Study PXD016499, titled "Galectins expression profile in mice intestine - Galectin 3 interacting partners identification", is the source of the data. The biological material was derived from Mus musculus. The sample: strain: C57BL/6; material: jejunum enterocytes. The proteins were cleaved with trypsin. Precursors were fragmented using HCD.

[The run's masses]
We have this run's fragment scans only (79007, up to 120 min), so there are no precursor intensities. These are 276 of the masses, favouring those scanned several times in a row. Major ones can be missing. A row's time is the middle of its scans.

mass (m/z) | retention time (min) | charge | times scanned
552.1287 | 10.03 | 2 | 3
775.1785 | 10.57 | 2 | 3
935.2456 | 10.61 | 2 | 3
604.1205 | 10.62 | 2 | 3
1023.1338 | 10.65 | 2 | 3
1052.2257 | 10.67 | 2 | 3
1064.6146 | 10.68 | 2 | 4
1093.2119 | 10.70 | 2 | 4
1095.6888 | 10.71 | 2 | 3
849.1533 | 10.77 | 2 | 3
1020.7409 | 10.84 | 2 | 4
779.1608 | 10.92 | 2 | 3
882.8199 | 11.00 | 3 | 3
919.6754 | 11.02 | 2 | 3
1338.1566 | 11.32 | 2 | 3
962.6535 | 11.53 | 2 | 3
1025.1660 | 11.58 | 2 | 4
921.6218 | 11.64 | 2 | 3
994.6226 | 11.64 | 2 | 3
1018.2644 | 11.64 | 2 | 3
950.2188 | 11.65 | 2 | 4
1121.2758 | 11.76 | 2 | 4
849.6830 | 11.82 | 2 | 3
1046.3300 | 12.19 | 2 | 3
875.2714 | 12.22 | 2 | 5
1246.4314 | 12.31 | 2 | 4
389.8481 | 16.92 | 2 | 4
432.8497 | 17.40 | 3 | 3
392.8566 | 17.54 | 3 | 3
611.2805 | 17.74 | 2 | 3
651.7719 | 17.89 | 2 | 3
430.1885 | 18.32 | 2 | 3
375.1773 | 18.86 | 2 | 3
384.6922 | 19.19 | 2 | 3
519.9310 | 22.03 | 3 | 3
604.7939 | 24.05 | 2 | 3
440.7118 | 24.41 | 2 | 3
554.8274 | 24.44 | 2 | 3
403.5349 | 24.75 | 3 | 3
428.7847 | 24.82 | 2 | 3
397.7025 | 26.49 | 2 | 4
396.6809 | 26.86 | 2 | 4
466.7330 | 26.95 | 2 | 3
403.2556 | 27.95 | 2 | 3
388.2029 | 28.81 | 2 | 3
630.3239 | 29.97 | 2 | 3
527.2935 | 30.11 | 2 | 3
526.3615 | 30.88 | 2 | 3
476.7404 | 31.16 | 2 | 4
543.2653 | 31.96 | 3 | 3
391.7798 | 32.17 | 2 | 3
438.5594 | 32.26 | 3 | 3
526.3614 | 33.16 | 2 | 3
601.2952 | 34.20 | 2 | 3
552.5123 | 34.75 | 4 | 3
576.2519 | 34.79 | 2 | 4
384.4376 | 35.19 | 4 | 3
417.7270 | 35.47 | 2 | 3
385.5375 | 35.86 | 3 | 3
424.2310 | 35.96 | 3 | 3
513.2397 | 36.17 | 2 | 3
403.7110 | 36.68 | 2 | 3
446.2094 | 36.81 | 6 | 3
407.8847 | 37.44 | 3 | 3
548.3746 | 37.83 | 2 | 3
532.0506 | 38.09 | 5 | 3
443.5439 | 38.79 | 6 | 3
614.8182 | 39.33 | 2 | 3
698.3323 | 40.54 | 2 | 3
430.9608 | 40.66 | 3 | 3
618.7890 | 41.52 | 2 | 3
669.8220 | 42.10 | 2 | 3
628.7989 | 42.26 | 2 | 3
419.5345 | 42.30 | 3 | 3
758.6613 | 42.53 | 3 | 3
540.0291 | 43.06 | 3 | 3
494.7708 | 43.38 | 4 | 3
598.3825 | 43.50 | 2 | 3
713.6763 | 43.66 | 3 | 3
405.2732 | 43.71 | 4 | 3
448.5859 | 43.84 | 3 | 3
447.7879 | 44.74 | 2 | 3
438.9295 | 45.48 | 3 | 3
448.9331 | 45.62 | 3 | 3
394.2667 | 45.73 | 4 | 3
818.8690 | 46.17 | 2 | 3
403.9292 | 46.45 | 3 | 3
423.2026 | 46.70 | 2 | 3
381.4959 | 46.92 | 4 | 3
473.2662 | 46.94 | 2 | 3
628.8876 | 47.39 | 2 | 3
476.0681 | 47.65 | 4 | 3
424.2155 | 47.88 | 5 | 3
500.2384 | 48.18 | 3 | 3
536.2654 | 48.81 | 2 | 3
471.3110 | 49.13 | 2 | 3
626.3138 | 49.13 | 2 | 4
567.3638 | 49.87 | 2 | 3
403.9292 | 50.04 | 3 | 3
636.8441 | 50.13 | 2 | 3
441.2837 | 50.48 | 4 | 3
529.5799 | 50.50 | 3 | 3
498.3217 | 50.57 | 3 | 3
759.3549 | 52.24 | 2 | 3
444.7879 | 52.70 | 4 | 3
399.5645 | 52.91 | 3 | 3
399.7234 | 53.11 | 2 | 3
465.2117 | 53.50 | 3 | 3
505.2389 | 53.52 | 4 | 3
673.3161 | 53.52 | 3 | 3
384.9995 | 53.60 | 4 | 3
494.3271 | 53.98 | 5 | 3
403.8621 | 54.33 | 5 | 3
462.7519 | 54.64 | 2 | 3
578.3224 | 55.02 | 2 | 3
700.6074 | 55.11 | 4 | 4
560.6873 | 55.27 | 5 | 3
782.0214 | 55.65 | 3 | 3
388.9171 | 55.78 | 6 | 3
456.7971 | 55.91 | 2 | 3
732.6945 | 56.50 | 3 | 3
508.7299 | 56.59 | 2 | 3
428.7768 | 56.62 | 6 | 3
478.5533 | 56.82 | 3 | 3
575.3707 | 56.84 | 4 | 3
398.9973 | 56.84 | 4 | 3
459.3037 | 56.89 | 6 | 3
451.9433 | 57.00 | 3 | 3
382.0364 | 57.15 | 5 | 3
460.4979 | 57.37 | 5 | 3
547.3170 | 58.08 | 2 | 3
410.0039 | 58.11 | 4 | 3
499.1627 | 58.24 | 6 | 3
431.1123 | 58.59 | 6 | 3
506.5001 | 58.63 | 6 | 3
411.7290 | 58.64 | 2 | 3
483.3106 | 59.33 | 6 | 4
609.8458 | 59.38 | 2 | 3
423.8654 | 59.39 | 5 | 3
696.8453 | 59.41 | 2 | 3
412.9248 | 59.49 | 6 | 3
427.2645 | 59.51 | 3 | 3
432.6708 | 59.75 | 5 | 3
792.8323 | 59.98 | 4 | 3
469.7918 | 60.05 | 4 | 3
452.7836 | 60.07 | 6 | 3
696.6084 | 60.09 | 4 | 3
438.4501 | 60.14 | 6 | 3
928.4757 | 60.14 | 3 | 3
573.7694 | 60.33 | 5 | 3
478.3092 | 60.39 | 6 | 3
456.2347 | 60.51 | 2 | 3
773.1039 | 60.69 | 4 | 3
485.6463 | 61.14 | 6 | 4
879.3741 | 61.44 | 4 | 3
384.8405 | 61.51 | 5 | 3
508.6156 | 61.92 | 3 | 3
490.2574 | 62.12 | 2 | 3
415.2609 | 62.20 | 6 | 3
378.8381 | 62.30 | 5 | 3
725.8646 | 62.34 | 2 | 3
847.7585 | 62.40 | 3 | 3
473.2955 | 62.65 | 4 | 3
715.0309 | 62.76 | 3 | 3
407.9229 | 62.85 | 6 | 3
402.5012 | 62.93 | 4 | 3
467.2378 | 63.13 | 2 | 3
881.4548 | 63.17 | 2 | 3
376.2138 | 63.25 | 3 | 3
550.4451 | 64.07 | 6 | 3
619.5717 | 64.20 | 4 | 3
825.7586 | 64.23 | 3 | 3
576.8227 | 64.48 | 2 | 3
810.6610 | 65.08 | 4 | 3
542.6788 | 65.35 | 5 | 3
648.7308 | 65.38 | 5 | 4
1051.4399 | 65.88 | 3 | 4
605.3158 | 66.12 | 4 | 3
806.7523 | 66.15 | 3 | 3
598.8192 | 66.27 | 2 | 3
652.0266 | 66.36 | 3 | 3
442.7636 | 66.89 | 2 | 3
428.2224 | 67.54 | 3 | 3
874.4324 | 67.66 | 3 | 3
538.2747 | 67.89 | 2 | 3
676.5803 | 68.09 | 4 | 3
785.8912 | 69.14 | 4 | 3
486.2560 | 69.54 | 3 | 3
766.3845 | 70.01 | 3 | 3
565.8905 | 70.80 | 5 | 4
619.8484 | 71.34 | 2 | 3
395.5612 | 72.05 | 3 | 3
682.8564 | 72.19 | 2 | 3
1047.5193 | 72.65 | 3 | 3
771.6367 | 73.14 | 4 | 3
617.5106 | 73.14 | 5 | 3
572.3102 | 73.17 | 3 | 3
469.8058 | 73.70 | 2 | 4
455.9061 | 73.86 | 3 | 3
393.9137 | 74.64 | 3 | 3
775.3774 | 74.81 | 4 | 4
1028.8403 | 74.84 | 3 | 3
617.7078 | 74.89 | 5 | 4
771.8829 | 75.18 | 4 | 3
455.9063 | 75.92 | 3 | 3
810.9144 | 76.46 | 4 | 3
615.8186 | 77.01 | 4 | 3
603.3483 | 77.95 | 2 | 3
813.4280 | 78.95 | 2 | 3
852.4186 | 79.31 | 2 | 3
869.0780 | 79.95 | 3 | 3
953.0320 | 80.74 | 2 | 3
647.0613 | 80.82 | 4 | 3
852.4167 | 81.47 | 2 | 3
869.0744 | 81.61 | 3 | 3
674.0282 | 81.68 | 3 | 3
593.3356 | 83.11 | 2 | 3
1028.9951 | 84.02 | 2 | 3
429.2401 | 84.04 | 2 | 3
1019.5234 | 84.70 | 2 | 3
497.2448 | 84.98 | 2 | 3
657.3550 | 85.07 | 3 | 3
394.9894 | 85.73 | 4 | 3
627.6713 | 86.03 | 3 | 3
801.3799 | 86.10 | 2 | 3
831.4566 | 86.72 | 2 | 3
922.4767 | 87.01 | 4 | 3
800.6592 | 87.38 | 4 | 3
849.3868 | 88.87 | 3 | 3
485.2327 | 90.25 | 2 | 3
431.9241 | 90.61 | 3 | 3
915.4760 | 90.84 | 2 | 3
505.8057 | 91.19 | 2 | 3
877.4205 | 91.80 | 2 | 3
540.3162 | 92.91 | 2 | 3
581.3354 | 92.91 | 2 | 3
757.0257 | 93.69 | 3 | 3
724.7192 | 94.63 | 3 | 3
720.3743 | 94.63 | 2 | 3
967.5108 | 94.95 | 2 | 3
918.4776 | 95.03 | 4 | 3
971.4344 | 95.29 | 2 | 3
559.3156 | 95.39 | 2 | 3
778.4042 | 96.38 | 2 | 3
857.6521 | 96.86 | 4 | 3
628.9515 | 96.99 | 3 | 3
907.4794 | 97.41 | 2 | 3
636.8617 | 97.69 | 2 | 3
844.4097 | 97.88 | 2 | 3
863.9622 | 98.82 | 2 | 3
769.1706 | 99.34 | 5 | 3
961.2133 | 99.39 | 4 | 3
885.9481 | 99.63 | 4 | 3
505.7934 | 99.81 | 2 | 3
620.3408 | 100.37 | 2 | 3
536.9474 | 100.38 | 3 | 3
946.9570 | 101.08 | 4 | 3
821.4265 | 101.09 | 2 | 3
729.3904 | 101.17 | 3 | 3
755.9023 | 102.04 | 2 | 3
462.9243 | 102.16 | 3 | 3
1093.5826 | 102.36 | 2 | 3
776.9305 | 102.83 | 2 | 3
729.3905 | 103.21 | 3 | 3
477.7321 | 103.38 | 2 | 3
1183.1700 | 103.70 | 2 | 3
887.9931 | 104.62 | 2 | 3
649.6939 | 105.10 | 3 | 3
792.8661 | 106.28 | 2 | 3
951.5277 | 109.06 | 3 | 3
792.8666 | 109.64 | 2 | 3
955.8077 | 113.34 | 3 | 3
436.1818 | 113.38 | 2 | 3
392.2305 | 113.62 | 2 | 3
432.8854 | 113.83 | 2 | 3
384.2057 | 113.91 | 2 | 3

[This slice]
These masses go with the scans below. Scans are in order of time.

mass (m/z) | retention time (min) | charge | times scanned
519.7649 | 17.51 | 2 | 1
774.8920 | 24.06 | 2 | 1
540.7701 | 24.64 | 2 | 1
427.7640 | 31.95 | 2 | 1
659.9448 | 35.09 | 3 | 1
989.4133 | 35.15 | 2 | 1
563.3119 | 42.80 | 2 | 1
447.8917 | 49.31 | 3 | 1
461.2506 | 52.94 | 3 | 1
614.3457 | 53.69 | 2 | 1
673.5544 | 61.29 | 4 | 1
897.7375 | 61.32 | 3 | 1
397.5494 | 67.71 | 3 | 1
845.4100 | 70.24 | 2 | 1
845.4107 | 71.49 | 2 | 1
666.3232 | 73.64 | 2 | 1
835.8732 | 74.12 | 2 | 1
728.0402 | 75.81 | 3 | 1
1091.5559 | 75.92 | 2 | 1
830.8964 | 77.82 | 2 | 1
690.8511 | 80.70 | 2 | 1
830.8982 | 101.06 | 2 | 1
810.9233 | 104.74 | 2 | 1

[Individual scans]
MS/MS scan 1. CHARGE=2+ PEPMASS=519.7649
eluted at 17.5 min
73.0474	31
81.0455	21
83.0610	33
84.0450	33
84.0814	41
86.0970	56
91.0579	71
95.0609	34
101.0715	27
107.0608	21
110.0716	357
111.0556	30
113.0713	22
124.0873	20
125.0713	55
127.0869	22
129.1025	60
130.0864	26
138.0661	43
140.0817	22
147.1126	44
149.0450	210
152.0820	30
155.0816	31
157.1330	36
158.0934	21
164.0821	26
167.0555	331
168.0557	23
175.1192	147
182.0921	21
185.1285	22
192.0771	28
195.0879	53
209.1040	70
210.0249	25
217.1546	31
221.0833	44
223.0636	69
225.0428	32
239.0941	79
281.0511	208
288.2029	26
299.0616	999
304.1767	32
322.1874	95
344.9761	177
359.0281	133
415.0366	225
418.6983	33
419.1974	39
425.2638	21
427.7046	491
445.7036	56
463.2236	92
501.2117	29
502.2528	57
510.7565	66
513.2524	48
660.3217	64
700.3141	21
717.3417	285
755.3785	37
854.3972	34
Fragment assignments: {"175.1192": "y1", "513.2524": "y4", "660.3217": "y5", "717.3417": "y6", "854.3972": "y7", "427.7046": "y7++", "463.2236": "y8++", "185.1285": "b2", "322.1874": "b3", "158.0934": "y1-NH3", "700.3141": "y6-NH3", "418.6983": "y7-H2O++", "304.1767": "b3-H2O", "157.1330": "a2", "510.7565": "prec-H2O++", "86.0970": "imm(L/I)", "110.0716": "imm(H)"}
Hits:
* LAHGFSNHR, probability 99%

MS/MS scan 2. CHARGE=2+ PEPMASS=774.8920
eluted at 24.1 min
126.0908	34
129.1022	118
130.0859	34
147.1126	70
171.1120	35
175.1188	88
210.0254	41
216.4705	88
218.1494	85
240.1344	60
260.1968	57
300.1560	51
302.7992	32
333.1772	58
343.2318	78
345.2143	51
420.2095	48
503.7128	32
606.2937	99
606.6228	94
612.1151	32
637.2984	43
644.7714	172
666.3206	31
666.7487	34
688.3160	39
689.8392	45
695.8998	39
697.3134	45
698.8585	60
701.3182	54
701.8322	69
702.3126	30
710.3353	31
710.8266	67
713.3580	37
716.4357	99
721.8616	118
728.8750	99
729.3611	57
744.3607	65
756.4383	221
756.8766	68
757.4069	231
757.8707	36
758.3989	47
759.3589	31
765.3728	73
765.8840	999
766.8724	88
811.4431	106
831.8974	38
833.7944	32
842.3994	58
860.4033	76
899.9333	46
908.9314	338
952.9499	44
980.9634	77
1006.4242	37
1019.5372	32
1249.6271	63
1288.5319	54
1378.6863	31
Fragment assignments: {"147.1126": "y1", "218.1494": "y2", "333.1772": "y3", "1019.5372": "y10", "1249.6271": "y12", "689.8392": "y13++", "171.1120": "b1", "300.1560": "b2", "666.3206": "b12++", "701.8322": "b13++", "129.1022": "y1-H2O", "130.0859": "y1-NH3", "765.8840": "prec-H2O++"}
Hits:
* [Acetyl]-KETEGDVTSVKDAK, probability 30%
* K[Acetyl]ETEGDVTSVKDAK, probability 10%
The site of the modification is ambiguous.

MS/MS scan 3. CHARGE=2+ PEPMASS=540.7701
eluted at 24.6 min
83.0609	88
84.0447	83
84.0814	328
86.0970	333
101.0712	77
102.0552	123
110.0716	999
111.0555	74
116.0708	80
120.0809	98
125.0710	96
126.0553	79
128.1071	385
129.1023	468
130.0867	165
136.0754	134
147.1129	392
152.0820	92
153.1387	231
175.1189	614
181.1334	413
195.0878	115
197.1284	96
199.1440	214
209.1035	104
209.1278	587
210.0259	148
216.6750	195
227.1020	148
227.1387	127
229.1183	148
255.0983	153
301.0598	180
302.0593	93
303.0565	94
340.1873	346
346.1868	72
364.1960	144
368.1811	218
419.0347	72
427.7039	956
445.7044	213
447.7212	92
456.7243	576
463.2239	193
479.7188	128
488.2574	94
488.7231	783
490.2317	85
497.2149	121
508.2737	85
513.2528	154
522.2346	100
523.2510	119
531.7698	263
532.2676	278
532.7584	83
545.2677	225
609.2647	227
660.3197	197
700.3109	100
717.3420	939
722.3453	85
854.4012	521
Relative to scan 1, this peptide measures about 42.01 Da heavier. Recurring here: that scan's y1, y4, y5, y6, y7, y7++ and y8++. Moved by the same mass: scan 1's b2 to 227.1387, b3 to 364.1960.
Fragment assignments: {"175.1189": "y1", "513.2528": "y4", "660.3197": "y5", "717.3420": "y6", "854.4012": "y7", "427.7039": "y7++", "463.2239": "y8++", "227.1387": "b2", "364.1960": "b3", "700.3109": "y6-NH3", "209.1278": "b2-H2O", "346.1868": "b3-H2O", "128.1071": "a1", "199.1440": "a2", "531.7698": "prec-H2O++", "195.0878": "int. HG", "209.1035": "int. AH", "86.0970": "imm(L/I)", "110.0716": "imm(H)", "120.0809": "imm(F)", "532.2676": "prec-H2O++ iso1"}
Hits:
* [Acetyl]-LAHGFSNHR, probability 70%

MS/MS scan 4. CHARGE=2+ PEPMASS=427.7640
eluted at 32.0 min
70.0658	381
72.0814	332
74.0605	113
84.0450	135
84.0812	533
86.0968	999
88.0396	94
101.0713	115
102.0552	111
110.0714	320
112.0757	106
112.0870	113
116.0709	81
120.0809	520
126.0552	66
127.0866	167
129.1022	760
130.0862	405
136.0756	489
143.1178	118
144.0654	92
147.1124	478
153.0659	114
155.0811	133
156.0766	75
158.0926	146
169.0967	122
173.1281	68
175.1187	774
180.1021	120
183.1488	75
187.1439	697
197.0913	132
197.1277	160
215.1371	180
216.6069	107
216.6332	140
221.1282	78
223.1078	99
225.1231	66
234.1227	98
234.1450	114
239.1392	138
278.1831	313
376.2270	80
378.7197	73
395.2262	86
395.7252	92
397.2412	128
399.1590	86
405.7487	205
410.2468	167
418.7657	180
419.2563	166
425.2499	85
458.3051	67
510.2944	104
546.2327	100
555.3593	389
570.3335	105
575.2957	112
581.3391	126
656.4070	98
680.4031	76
Fragment assignments: {"175.1187": "y1", "458.3051": "y4", "555.3593": "y5", "278.1831": "y5++", "656.4070": "y6", "510.2944": "b4", "581.3391": "b5", "680.4031": "b6", "158.0926": "y1-NH3", "70.0658": "imm(P)", "72.0814": "imm(V)", "74.0605": "imm(T)", "86.0968": "imm(L/I)", "112.0870": "imm(R-NH3)"}
Hits:
* [Acetyl]-RTPIAVR, probability 80%

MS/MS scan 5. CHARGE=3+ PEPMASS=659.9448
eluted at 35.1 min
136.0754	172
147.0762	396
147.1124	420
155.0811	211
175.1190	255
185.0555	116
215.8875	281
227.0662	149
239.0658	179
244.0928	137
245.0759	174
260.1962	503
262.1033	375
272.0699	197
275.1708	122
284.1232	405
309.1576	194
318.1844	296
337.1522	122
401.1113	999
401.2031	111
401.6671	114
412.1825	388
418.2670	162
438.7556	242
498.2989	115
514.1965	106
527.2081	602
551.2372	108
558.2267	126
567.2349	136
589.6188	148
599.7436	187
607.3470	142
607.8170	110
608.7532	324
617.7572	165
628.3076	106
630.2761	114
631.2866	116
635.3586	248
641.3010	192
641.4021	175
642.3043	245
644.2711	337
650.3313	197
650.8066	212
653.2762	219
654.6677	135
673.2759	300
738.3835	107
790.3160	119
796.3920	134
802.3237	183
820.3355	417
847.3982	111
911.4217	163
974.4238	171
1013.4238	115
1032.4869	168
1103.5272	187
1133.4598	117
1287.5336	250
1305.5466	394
Fragment assignments: {"147.0762": "y1", "262.1033": "y2", "673.2759": "y6", "551.2372": "b4", "820.3355": "b7", "1133.4598": "b10", "567.2349": "b10++", "617.7572": "b11++", "1305.5466": "b12", "653.2762": "b12++", "244.0928": "y2-H2O", "245.0759": "y2-NH3", "802.3237": "b7-H2O", "401.6671": "b7-H2O++", "558.2267": "b10-H2O++", "608.7532": "b11-H2O++", "1287.5336": "b12-H2O", "644.2711": "b12-H2O++", "284.1232": "int. PGE", "412.1825": "int. PGEQ", "527.2081": "int. PGEQD"}
Hits:
* EFHHGPDPTDTAPGEQDQ, probability 90%

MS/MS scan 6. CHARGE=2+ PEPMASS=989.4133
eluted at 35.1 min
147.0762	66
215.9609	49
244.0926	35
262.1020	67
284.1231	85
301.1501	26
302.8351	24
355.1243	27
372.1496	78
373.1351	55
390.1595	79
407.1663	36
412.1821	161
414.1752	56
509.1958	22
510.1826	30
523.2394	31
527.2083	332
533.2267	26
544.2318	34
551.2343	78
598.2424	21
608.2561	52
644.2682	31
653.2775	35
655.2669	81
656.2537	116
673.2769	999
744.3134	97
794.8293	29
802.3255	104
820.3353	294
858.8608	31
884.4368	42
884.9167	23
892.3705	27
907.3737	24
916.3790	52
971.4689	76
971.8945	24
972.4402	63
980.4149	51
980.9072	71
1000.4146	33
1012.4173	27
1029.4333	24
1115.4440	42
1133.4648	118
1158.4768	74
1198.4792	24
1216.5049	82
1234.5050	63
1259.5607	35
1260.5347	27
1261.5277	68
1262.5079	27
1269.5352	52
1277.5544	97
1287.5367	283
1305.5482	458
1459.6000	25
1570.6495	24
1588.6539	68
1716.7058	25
The same neutral mass as scan 5, at another charge and at about the same time. Shared peaks include that scan's b4, b7, b10, b12, b12++, y1, y2 and y6.
Fragment assignments: {"147.0762": "y1", "262.1020": "y2", "390.1595": "y3", "673.2769": "y6", "744.3134": "y7", "1158.4768": "y11", "414.1752": "b3", "551.2343": "b4", "608.2561": "b5", "820.3353": "b7", "1133.4648": "b10", "1234.5050": "b11", "1305.5482": "b12", "653.2775": "b12++", "1459.6000": "b14", "1588.6539": "b15", "794.8293": "b15++", "1716.7058": "b16", "858.8608": "b16++", "916.3790": "b17++", "244.0926": "y2-H2O", "372.1496": "y3-H2O", "373.1351": "y3-NH3", "655.2669": "y6-H2O", "656.2537": "y6-NH3", "533.2267": "b4-H2O", "802.3255": "b7-H2O", "1000.4146": "b9-H2O", "1115.4440": "b10-H2O", "1216.5049": "b11-H2O", "1287.5367": "b12-H2O", "644.2682": "b12-H2O++", "1570.6495": "b15-H2O", "907.3737": "b17-H2O++", "523.2394": "a4", "1277.5544": "a12", "980.4149": "prec-H2O++", "980.9072": "prec-NH3++", "284.1231": "int. PGE", "407.1663": "int. HGPD", "412.1821": "int. PGEQ", "527.2083": "int. PGEQD"}
Hits:
* EFHHGPDPTDTAPGEQDQ, probability 99%

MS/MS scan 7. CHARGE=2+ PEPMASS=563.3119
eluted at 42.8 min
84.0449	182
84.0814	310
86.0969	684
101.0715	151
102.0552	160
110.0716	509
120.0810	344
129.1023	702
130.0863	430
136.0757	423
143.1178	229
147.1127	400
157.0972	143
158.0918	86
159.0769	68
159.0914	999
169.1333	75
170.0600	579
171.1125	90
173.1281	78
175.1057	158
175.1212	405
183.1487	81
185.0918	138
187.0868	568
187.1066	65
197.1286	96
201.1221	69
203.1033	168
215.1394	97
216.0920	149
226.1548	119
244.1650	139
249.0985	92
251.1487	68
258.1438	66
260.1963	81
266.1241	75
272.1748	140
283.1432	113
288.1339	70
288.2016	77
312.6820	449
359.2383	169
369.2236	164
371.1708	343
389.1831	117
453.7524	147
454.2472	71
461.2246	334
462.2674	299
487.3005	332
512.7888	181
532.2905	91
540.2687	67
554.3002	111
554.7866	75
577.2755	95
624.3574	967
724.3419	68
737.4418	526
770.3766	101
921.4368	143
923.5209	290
Fragment assignments: {"175.1212": "y1", "288.2016": "y2", "359.2383": "y3", "487.3005": "y4", "624.3574": "y5", "312.6820": "y5++", "737.4418": "y6", "369.2236": "y6++", "923.5209": "y7", "462.2674": "y7++", "512.7888": "y8++", "203.1033": "b2", "389.1831": "b3", "158.0918": "y1-NH3", "453.7524": "y7-NH3++", "185.0918": "b2-H2O", "371.1708": "b3-H2O", "175.1057": "a2", "554.3002": "prec-H2O++", "251.1487": "int. LH", "266.1241": "int. HQ", "288.1339": "int. TW", "84.0449": "imm(Q-NH3)", "86.0969": "imm(L/I)", "101.0715": "imm(Q)", "110.0716": "imm(H)", "159.0914": "imm(W)"}
Hits:
* TTWLHQALR, probability 99%

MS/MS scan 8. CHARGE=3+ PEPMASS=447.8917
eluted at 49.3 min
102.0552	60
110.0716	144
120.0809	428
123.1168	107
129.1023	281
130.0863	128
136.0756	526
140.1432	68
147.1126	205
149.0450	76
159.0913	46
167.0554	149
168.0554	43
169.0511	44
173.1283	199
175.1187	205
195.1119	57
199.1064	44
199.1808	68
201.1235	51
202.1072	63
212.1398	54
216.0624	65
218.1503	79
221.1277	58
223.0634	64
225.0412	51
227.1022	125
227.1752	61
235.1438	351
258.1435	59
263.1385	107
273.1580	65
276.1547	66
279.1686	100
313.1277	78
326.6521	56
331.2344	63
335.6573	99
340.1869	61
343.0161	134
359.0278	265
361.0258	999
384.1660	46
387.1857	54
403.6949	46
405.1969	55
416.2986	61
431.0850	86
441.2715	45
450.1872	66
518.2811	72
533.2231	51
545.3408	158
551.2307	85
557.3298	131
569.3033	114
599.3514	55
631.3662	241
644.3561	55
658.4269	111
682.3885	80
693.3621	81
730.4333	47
Fragment assignments: {"147.1126": "y1", "218.1503": "y2", "331.2344": "y3", "557.3298": "y5", "279.1686": "y5++", "644.3561": "y6", "313.1277": "b2", "450.1872": "b3", "551.2307": "b4", "129.1023": "y1-H2O", "130.0863": "y1-NH3", "201.1235": "y2-NH3", "533.2231": "b4-H2O", "384.1660": "b6-H2O++", "340.1869": "int. PEI", "102.0552": "imm(E)", "110.0716": "imm(H)", "120.0809": "imm(F)"}
Hits:
* [Formyl]-FHHTFSPEIAK, probability 80%

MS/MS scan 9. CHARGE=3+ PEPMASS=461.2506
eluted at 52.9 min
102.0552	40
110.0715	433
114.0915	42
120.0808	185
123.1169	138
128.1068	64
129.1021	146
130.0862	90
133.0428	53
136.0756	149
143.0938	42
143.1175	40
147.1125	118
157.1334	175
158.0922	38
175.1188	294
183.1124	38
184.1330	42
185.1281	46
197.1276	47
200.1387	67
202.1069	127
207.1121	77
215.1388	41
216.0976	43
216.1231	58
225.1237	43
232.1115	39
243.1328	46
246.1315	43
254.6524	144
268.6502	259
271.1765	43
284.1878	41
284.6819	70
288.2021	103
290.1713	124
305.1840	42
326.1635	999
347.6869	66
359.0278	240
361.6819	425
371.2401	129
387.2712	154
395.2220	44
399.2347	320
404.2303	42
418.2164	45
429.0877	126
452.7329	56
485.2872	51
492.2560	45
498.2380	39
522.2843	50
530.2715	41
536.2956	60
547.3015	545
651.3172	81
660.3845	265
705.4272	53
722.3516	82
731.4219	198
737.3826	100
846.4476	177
Fragment assignments: {"175.1188": "y1", "288.2021": "y2", "387.2712": "y3", "547.3015": "y4", "660.3845": "y5", "404.2303": "y6++", "722.3516": "b7", "158.0922": "y1-NH3", "271.1765": "y2-NH3", "530.2715": "y4-NH3", "120.0808": "imm(F)", "133.0428": "imm(C(cam))"}
Hits:
* FAPGTTFLC[Carbamidomethyl]VIR, probability 90%

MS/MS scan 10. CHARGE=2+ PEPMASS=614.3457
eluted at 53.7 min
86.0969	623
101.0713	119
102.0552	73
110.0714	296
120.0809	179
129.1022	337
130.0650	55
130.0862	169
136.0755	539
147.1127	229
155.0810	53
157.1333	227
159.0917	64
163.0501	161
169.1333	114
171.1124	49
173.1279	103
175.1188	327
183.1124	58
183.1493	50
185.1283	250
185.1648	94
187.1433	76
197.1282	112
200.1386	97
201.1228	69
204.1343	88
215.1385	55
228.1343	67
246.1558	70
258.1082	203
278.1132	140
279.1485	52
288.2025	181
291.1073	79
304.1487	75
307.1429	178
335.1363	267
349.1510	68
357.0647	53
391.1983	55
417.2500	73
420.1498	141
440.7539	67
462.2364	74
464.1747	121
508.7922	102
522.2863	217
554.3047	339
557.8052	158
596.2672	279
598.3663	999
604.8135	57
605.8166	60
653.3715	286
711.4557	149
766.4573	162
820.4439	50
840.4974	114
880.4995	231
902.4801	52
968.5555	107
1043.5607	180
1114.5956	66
Fragment assignments: {"175.1188": "y1", "288.2025": "y2", "417.2500": "y3", "554.3047": "y4", "653.3715": "y5", "766.4573": "y6", "880.4995": "y7", "440.7539": "y7++", "1043.5607": "y8", "522.2863": "y8++", "1114.5956": "y9", "557.8052": "y9++", "185.1283": "b2", "462.2364": "b4", "157.1333": "a2", "200.1386": "int. NL-CO", "228.1343": "int. NL", "278.1132": "int. YN", "349.1510": "int. AYN", "391.1983": "int. YNL", "86.0969": "imm(L/I)", "102.0552": "imm(E)", "110.0714": "imm(H)", "136.0755": "imm(Y)"}
Hits:
* IAYNLVHELR, probability 99%

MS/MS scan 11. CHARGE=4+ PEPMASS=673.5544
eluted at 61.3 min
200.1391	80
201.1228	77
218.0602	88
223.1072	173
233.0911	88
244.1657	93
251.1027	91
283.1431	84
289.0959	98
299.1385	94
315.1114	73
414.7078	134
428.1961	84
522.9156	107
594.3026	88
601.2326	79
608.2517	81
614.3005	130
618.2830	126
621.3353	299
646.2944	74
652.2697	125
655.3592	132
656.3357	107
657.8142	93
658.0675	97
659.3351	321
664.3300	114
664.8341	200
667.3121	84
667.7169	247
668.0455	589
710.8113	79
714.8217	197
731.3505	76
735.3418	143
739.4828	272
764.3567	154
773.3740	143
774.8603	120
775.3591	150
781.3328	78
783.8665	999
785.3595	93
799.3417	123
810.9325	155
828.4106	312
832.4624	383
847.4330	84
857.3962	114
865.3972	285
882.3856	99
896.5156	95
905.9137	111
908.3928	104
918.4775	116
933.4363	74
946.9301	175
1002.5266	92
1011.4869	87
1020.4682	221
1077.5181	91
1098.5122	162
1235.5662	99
Fragment assignments: {"659.3351": "y6", "773.3740": "y7", "1011.4869": "y9", "1098.5122": "y10", "1235.5662": "y11", "618.2830": "y11++", "735.3418": "y13++", "783.8665": "y14++", "522.9156": "y14+++", "865.3972": "y15++", "946.9301": "y16++", "1020.4682": "y17++", "251.1027": "b2", "652.2697": "b6", "799.3417": "b7", "774.8603": "y14-H2O++", "775.3591": "y14-NH3++", "233.0911": "b2-H2O", "781.3328": "b7-H2O", "882.3856": "b15-H2O++", "223.1072": "a2", "289.0959": "int. AGC[Carbamidomethyl]"}
Hits:
* YSAGC[Carbamidomethyl]IFYYPSFHSTHNPSQAEK, probability 99%

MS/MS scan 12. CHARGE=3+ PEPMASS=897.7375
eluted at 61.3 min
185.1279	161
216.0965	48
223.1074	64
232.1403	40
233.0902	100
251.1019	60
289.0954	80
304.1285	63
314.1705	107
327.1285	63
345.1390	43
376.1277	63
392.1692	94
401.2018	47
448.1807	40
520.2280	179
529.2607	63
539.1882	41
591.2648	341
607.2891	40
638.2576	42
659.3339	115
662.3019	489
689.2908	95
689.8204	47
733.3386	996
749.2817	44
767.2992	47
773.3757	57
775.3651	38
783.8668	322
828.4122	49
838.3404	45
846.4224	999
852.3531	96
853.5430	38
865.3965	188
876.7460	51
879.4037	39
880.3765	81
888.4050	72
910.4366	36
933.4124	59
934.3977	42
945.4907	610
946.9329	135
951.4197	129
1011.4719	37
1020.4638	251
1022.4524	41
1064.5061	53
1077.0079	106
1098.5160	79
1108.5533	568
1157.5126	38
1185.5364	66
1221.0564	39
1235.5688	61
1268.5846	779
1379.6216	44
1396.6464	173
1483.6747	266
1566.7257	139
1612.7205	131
The same neutral mass as scan 11, in a different charge state and at about the same time. Shared peaks include that scan's y7, y9, y10, y11, y14++, y15++, y16++ and y17++.
Fragment assignments: {"659.3339": "y6", "773.3757": "y7", "910.4366": "y8", "1011.4719": "y9", "1098.5160": "y10", "1235.5688": "y11", "1566.7257": "y14", "783.8668": "y14++", "865.3965": "y15++", "946.9329": "y16++", "1020.4638": "y17++", "1077.0079": "y18++", "1185.5364": "y20++", "1221.0564": "y21++", "251.1019": "b2", "539.1882": "b5", "233.0902": "b2-H2O", "304.1285": "b3-H2O", "223.1074": "a2", "216.0965": "int. SAG", "289.0954": "int. AGC[Carbamidomethyl]", "376.1277": "int. SAGC[Carbamidomethyl]"}
Hits:
* YSAGC[Carbamidomethyl]IFYYPSFHSTHNPSQAEK, probability 99%

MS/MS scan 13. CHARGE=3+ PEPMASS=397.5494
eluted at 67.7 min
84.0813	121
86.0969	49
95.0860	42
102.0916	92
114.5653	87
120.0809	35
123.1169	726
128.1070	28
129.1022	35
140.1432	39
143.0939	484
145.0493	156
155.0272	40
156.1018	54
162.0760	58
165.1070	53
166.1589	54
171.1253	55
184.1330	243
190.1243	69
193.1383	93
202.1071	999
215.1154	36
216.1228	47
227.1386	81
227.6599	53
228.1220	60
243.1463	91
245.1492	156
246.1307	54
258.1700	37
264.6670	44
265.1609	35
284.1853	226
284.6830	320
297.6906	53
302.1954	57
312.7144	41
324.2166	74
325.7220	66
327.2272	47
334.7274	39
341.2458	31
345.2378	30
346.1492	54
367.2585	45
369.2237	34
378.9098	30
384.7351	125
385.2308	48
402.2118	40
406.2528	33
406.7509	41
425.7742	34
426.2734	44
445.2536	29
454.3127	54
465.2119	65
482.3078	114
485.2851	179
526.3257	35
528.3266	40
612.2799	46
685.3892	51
Fragment assignments: {"465.2119": "y4", "612.2799": "y5", "156.1018": "b1", "369.2237": "b3", "482.3078": "b4", "129.1022": "y1-H2O", "128.1070": "a1", "454.3127": "a4", "84.0813": "imm(K-NH3)", "86.0969": "imm(L/I)", "120.0809": "imm(F)"}
Hits:
* [Acetyl]-LRGLPFGC[Carbamidomethyl]TK, probability 35%

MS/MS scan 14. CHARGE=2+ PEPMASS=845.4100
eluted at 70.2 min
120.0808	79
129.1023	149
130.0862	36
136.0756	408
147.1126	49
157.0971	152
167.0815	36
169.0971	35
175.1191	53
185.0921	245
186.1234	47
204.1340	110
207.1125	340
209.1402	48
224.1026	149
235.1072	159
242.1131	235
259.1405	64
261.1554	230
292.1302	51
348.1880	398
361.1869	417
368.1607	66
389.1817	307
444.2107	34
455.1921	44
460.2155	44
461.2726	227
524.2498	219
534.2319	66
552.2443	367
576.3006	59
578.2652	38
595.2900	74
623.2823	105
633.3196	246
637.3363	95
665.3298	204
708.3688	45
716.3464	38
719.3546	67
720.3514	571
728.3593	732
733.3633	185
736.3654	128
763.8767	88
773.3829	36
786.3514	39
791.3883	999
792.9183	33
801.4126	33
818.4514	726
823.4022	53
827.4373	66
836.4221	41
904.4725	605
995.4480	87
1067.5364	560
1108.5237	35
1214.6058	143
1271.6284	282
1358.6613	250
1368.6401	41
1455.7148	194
Fragment assignments: nothing assigned
Hits: no peptide assigned

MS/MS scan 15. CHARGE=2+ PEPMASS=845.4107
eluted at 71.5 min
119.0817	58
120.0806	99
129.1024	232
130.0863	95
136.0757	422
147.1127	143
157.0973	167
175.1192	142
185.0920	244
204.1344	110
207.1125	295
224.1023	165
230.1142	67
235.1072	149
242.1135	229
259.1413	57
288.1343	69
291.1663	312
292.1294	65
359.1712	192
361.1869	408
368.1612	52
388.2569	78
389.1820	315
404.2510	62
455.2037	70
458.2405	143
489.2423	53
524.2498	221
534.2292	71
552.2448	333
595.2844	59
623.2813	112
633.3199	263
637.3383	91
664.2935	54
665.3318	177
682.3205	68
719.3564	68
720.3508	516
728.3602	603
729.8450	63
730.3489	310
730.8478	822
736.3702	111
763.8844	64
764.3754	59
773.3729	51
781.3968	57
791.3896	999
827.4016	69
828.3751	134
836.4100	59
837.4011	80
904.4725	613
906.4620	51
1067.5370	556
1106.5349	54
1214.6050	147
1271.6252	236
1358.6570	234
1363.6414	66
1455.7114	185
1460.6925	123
Fragment assignments: {"147.1127": "y1", "204.1344": "y2", "291.1663": "y3", "404.2510": "y4", "633.3199": "y6", "720.3508": "y7", "791.3896": "y8", "904.4725": "y9", "1067.5370": "y10", "1214.6050": "y11", "1271.6252": "y12", "1358.6570": "y13", "1455.7114": "y14", "728.3602": "y14++", "763.8844": "y15++", "235.1072": "b2", "623.2813": "b6", "129.1024": "y1-H2O", "130.0863": "y1-NH3", "773.3729": "y8-H2O", "719.3564": "y14-H2O++", "207.1125": "a2", "595.2844": "a6", "836.4100": "prec-H2O++", "157.0973": "int. PS-CO", "185.0920": "int. PS", "224.1023": "int. PSG-H2O", "242.1135": "int. PSG", "292.1294": "int. SGF", "368.1612": "int. GFY", "389.1820": "int. PSGF", "552.2448": "int. PSGFY", "665.3318": "int. PSGFYI", "120.0806": "imm(F)", "136.0757": "imm(Y)"}
Hits:
* YAPSGFYIASGD[Carbamidomethyl]ISGK, probability 75%

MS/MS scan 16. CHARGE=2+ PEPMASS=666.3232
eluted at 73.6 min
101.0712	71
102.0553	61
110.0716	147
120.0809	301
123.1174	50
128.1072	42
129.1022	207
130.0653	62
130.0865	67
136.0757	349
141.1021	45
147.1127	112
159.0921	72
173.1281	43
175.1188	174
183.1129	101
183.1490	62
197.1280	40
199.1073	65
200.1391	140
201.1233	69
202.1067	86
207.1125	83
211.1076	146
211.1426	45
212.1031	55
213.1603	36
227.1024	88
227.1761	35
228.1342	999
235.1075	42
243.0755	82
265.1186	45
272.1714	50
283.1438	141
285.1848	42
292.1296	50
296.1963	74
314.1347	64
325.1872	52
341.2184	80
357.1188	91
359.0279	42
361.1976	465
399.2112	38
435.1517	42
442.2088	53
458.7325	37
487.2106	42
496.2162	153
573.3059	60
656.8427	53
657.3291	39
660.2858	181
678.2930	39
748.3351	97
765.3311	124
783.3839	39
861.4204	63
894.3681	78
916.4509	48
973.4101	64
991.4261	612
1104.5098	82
Fragment assignments: nothing assigned
Hits: no reliable match

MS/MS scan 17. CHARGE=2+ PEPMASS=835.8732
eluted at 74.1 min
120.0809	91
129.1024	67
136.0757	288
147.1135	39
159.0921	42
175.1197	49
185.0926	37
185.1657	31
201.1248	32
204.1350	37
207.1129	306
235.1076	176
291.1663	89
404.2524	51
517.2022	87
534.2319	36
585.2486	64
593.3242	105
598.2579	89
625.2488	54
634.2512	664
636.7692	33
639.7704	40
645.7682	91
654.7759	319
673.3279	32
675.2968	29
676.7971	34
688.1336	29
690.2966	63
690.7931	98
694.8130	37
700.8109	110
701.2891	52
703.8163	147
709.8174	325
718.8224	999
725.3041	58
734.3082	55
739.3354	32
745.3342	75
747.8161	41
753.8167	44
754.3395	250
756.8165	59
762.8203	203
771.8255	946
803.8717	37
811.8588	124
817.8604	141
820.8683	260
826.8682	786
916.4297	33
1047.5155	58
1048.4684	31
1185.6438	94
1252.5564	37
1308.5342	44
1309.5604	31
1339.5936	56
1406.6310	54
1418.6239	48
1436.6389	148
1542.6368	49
Fragment assignments: {"147.1135": "y1", "204.1350": "y2", "291.1663": "y3", "404.2524": "y4", "701.2891": "y7", "1048.4684": "y10", "1252.5564": "y12", "1339.5936": "y13", "1436.6389": "y14", "718.8224": "y14++", "754.3395": "y15++", "235.1076": "b2", "129.1024": "y1-H2O", "1418.6239": "y14-H2O", "709.8174": "y14-H2O++", "745.3342": "y15-H2O++", "207.1129": "a2", "826.8682": "prec-H2O++", "185.0926": "int. PS", "201.1248": "int. IS", "120.0809": "imm(F)", "136.0757": "imm(Y)"}
Hits:
* YAPSGFYIASGDISGK and a calcium ion in place of two protons (+37.947 Da), position not fixed by the fragments, probability 90%

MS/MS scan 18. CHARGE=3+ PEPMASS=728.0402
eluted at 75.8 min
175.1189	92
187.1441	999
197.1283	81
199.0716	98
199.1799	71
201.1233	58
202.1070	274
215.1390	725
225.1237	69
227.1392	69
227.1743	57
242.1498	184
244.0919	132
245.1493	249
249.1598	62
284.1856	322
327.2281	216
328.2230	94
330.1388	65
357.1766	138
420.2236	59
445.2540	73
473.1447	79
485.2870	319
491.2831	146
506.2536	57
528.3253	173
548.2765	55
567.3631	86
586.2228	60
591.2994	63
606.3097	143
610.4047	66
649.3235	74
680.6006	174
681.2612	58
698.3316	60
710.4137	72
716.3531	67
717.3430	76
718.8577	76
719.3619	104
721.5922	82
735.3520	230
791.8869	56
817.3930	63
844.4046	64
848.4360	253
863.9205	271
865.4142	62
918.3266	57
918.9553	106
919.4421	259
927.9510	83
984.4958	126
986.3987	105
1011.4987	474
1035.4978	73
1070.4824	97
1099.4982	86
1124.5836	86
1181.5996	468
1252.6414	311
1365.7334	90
Fragment assignments: {"491.2831": "y4", "606.3097": "y5", "735.3520": "y6", "848.4360": "y7", "1011.4987": "y8", "506.2536": "y8++", "1124.5836": "y9", "1181.5996": "y10", "1252.6414": "y11", "1365.7334": "y12", "791.8869": "y14++", "863.9205": "y16++", "927.9510": "y17++", "984.4958": "y18++", "215.1390": "b2", "328.2230": "b3", "817.3930": "b8", "717.3430": "y6-H2O", "919.4421": "y17-NH3++", "197.1283": "b2-H2O", "187.1441": "a2", "199.1799": "int. LL-CO", "227.1743": "int. LL", "242.1498": "int. LQ", "330.1388": "int. QGSG"}
Hits:
* TLLQGSGC[Carbamidomethyl]LAGIYLEDSKEK, probability 99%

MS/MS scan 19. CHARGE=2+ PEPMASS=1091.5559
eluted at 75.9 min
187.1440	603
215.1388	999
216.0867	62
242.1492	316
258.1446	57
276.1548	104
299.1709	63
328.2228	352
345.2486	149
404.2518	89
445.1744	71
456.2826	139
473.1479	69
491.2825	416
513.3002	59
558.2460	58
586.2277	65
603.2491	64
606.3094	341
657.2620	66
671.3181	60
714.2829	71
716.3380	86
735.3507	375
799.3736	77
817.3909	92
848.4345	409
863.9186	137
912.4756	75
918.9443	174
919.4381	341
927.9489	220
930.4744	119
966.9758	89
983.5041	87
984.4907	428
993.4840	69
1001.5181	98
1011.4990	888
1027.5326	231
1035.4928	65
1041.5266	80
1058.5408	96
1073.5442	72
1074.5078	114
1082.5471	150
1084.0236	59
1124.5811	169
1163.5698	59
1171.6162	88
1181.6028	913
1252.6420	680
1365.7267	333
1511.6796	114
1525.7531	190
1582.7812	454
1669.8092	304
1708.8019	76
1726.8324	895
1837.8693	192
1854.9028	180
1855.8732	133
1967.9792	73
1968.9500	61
Same neutral mass as scan 18, at another charge and at about the same time. The peaks in common include scan 18's y8, y9, y10, y11, y12, y16++, y17++ and y18++.
Fragment assignments: {"276.1548": "y2", "404.2518": "y3", "491.2825": "y4", "606.3094": "y5", "735.3507": "y6", "848.4345": "y7", "1011.4990": "y8", "1124.5811": "y9", "1181.6028": "y10", "1252.6420": "y11", "1365.7267": "y12", "1525.7531": "y13", "1582.7812": "y14", "1669.8092": "y15", "1726.8324": "y16", "863.9186": "y16++", "1854.9028": "y17", "927.9489": "y17++", "1967.9792": "y18", "984.4907": "y18++", "215.1388": "b2", "328.2228": "b3", "456.2826": "b4", "513.3002": "b5", "817.3909": "b8", "930.4744": "b9", "1001.5181": "b10", "1058.5408": "b11", "1171.6162": "b12", "258.1446": "y2-H2O", "993.4840": "y8-H2O", "1708.8019": "y16-H2O", "1837.8693": "y17-NH3", "918.9443": "y17-H2O++", "919.4381": "y17-NH3++", "799.3736": "b8-H2O", "983.5041": "b10-H2O", "187.1440": "a2", "1082.5471": "prec-H2O++", "242.1492": "int. LQ", "299.1709": "int. LQG"}
Hits:
* TLLQGSGC[Carbamidomethyl]LAGIYLEDSKEK, probability 99%

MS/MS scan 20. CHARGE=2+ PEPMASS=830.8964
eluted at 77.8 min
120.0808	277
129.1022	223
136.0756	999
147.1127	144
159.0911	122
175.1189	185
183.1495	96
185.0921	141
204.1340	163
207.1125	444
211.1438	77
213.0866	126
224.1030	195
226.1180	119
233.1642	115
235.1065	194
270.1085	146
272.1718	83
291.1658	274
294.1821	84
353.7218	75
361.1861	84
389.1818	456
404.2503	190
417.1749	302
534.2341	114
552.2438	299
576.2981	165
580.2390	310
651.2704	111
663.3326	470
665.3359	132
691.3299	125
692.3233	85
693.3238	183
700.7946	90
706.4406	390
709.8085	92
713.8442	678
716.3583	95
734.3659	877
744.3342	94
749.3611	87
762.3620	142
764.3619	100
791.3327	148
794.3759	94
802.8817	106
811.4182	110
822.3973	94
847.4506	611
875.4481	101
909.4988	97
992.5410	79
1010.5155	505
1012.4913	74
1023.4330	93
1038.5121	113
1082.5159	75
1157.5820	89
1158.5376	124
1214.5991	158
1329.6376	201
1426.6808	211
Compared with scan 17, this peptide measures about 9.95 Da lighter. Recurring here: that scan's b2, y1, y2, y3 and y4. Moved by the same mass, divided by the ion's charge: scan 17's y13 to 1329.6376, y14 to 1426.6808, y14++ to 713.8442, y15++ to 749.3611.
Fragment assignments: {"147.1127": "y1", "204.1340": "y2", "291.1658": "y3", "404.2503": "y4", "576.2981": "y6", "663.3326": "y7", "734.3659": "y8", "847.4506": "y9", "1010.5155": "y10", "1157.5820": "y11", "1214.5991": "y12", "1329.6376": "y13", "1426.6808": "y14", "713.8442": "y14++", "749.3611": "y15++", "235.1065": "b2", "651.2704": "b6", "129.1022": "y1-H2O", "716.3583": "y8-H2O", "207.1125": "a2", "185.0921": "int. PS[Formyl]-CO", "213.0866": "int. PS[Formyl]", "270.1085": "int. PS[Formyl]G", "417.1749": "int. PS[Formyl]GF", "580.2390": "int. PS[Formyl]GFY", "693.3238": "int. PS[Formyl]GFYI", "120.0808": "imm(F)", "136.0756": "imm(Y)"}
Hits:
* YAPS[Formyl]GFYIASGDISGK, probability 90%

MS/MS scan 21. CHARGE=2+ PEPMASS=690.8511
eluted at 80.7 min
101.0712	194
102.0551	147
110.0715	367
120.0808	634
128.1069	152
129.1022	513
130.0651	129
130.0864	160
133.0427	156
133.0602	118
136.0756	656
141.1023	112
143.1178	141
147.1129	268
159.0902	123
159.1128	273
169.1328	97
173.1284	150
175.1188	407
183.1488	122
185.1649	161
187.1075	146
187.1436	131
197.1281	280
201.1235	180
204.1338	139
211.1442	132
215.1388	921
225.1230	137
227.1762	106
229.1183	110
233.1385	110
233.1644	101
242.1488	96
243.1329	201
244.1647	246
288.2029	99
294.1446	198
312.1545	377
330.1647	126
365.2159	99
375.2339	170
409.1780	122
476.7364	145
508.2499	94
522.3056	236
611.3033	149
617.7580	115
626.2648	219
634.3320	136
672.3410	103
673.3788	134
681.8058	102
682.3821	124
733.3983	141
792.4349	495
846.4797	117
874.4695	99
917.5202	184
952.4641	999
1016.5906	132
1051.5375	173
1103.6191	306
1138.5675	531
Fragment assignments: {"175.1188": "y1", "288.2029": "y2", "375.2339": "y3", "522.3056": "y4", "792.4349": "y7", "952.4641": "y8", "476.7364": "y8++", "1051.5375": "y9", "1138.5675": "y10", "243.1329": "b2", "330.1647": "b3", "225.1230": "b2-H2O", "312.1545": "b3-H2O", "102.0551": "a1", "215.1388": "a2", "159.1128": "int. SV-CO", "173.1284": "int. IS-CO", "187.1075": "int. SV", "201.1235": "int. IS", "120.0808": "imm(F)", "133.0427": "imm(C(cam))"}
Hits:
* EISVC[Carbamidomethyl]GNVFSLR, probability 99%

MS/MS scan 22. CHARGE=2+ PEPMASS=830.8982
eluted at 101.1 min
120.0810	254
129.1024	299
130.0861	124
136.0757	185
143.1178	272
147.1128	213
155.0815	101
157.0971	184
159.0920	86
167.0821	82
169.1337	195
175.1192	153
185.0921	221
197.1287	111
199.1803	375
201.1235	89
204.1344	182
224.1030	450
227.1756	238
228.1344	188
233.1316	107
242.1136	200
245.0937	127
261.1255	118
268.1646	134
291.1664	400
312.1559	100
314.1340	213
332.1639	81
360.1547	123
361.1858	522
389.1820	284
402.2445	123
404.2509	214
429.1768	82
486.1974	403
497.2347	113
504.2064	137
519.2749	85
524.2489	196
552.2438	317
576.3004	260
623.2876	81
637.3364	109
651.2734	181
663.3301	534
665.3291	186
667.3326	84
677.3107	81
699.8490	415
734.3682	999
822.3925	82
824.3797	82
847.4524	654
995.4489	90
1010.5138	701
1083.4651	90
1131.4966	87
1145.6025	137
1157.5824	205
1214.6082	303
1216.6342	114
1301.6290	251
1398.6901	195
The same precursor as scan 20, but 23 min later. A modification may sit on another residue here, which would move the fragments between the two sites. Recurring here: that scan's y4, y6, y7, y8, y9, y10, y11 and y12.
Fragment assignments: {"147.1128": "y1", "204.1344": "y2", "291.1664": "y3", "404.2509": "y4", "519.2749": "y5", "576.3004": "y6", "663.3301": "y7", "734.3682": "y8", "847.4524": "y9", "1010.5138": "y10", "1157.5824": "y11", "1214.6082": "y12", "1301.6290": "y13", "1398.6901": "y14", "699.8490": "y14++", "360.1547": "b3", "504.2064": "b5", "651.2734": "b6", "129.1024": "y1-H2O", "130.0861": "y1-NH3", "245.0937": "b2-H2O", "429.1768": "b4-H2O", "486.1974": "b5-H2O", "332.1639": "a3", "157.0971": "int. PS-CO", "167.0821": "int. PS-H2O", "185.0921": "int. PS", "201.1235": "int. IS", "224.1030": "int. PSG-H2O", "242.1136": "int. PSG", "389.1820": "int. PSGF", "552.2438": "int. PSGFY", "665.3291": "int. PSGFYI", "120.0810": "imm(F)", "136.0757": "imm(Y)"}
Hits:
* [Formyl]-YAPSGFYIASGDISGK, probability 90%

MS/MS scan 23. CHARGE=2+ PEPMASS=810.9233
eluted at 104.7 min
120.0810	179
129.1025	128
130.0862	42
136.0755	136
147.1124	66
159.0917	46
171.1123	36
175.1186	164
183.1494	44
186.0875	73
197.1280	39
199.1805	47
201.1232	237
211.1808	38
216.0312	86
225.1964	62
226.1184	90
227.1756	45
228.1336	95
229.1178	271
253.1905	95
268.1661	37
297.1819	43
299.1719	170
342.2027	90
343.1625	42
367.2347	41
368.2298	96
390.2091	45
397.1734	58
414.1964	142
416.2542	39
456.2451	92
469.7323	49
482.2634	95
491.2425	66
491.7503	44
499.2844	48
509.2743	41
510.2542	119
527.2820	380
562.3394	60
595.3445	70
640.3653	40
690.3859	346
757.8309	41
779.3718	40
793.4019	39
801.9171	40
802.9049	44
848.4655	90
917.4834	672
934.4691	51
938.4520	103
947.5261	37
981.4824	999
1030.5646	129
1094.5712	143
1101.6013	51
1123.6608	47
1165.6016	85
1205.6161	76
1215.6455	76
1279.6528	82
Fragment assignments: {"175.1186": "y1", "390.2091": "y3", "981.4824": "y8", "491.2425": "y8++", "1094.5712": "y9", "1165.6016": "y10", "1279.6528": "y11", "229.1178": "b2", "342.2027": "b3", "456.2451": "b4", "527.2820": "b5", "640.3653": "b6", "917.4834": "y8-CH4SO", "1030.5646": "y9-CH4SO", "1101.6013": "y10-CH4SO", "1215.6455": "y11-CH4SO", "509.2743": "b5-H2O", "510.2542": "b5-NH3", "201.1232": "a2", "499.2844": "a5", "801.9171": "prec-H2O++", "186.0875": "int. NA", "199.1805": "int. LL-CO", "227.1756": "int. LL", "228.1336": "int. LN", "299.1719": "int. LNA", "120.0810": "imm(F)"}
Hits:
* DLLNALPSM[Oxidation]FINTR, probability 99%

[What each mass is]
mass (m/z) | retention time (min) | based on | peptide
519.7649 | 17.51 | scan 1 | LAHGFSNHR
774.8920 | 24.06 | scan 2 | [Acetyl]-KETEGDVTSVKDAK (only a guess)
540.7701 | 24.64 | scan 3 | [Acetyl]-LAHGFSNHR (uncertain)
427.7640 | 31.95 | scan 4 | [Acetyl]-RTPIAVR (uncertain)
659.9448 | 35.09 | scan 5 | EFHHGPDPTDTAPGEQDQ
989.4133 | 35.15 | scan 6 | EFHHGPDPTDTAPGEQDQ
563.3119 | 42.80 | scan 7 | TTWLHQALR
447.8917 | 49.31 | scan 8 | [Formyl]-FHHTFSPEIAK (uncertain)
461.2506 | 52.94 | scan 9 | FAPGTTFLC[Carbamidomethyl]VIR
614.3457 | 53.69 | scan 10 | IAYNLVHELR
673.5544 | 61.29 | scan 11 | YSAGC[Carbamidomethyl]IFYYPSFHSTHNPSQAEK
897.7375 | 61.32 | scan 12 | YSAGC[Carbamidomethyl]IFYYPSFHSTHNPSQAEK
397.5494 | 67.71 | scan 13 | [Acetyl]-LRGLPFGC[Carbamidomethyl]TK (only a guess)
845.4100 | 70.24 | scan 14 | not assigned
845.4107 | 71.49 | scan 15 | YAPSGFYIASGD[Carbamidomethyl]ISGK (uncertain)
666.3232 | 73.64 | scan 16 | not assigned
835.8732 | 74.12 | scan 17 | YAPSGFYIASGDISGK with a calcium ion in place of two protons (+37.947 Da) (unlocalised)
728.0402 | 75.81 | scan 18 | TLLQGSGC[Carbamidomethyl]LAGIYLEDSKEK
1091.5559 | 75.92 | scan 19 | TLLQGSGC[Carbamidomethyl]LAGIYLEDSKEK
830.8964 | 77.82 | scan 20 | YAPS[Formyl]GFYIASGDISGK
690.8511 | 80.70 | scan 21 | EISVC[Carbamidomethyl]GNVFSLR
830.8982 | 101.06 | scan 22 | [Formyl]-YAPSGFYIASGDISGK
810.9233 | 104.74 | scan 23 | DLLNALPSM[Oxidation]FINTR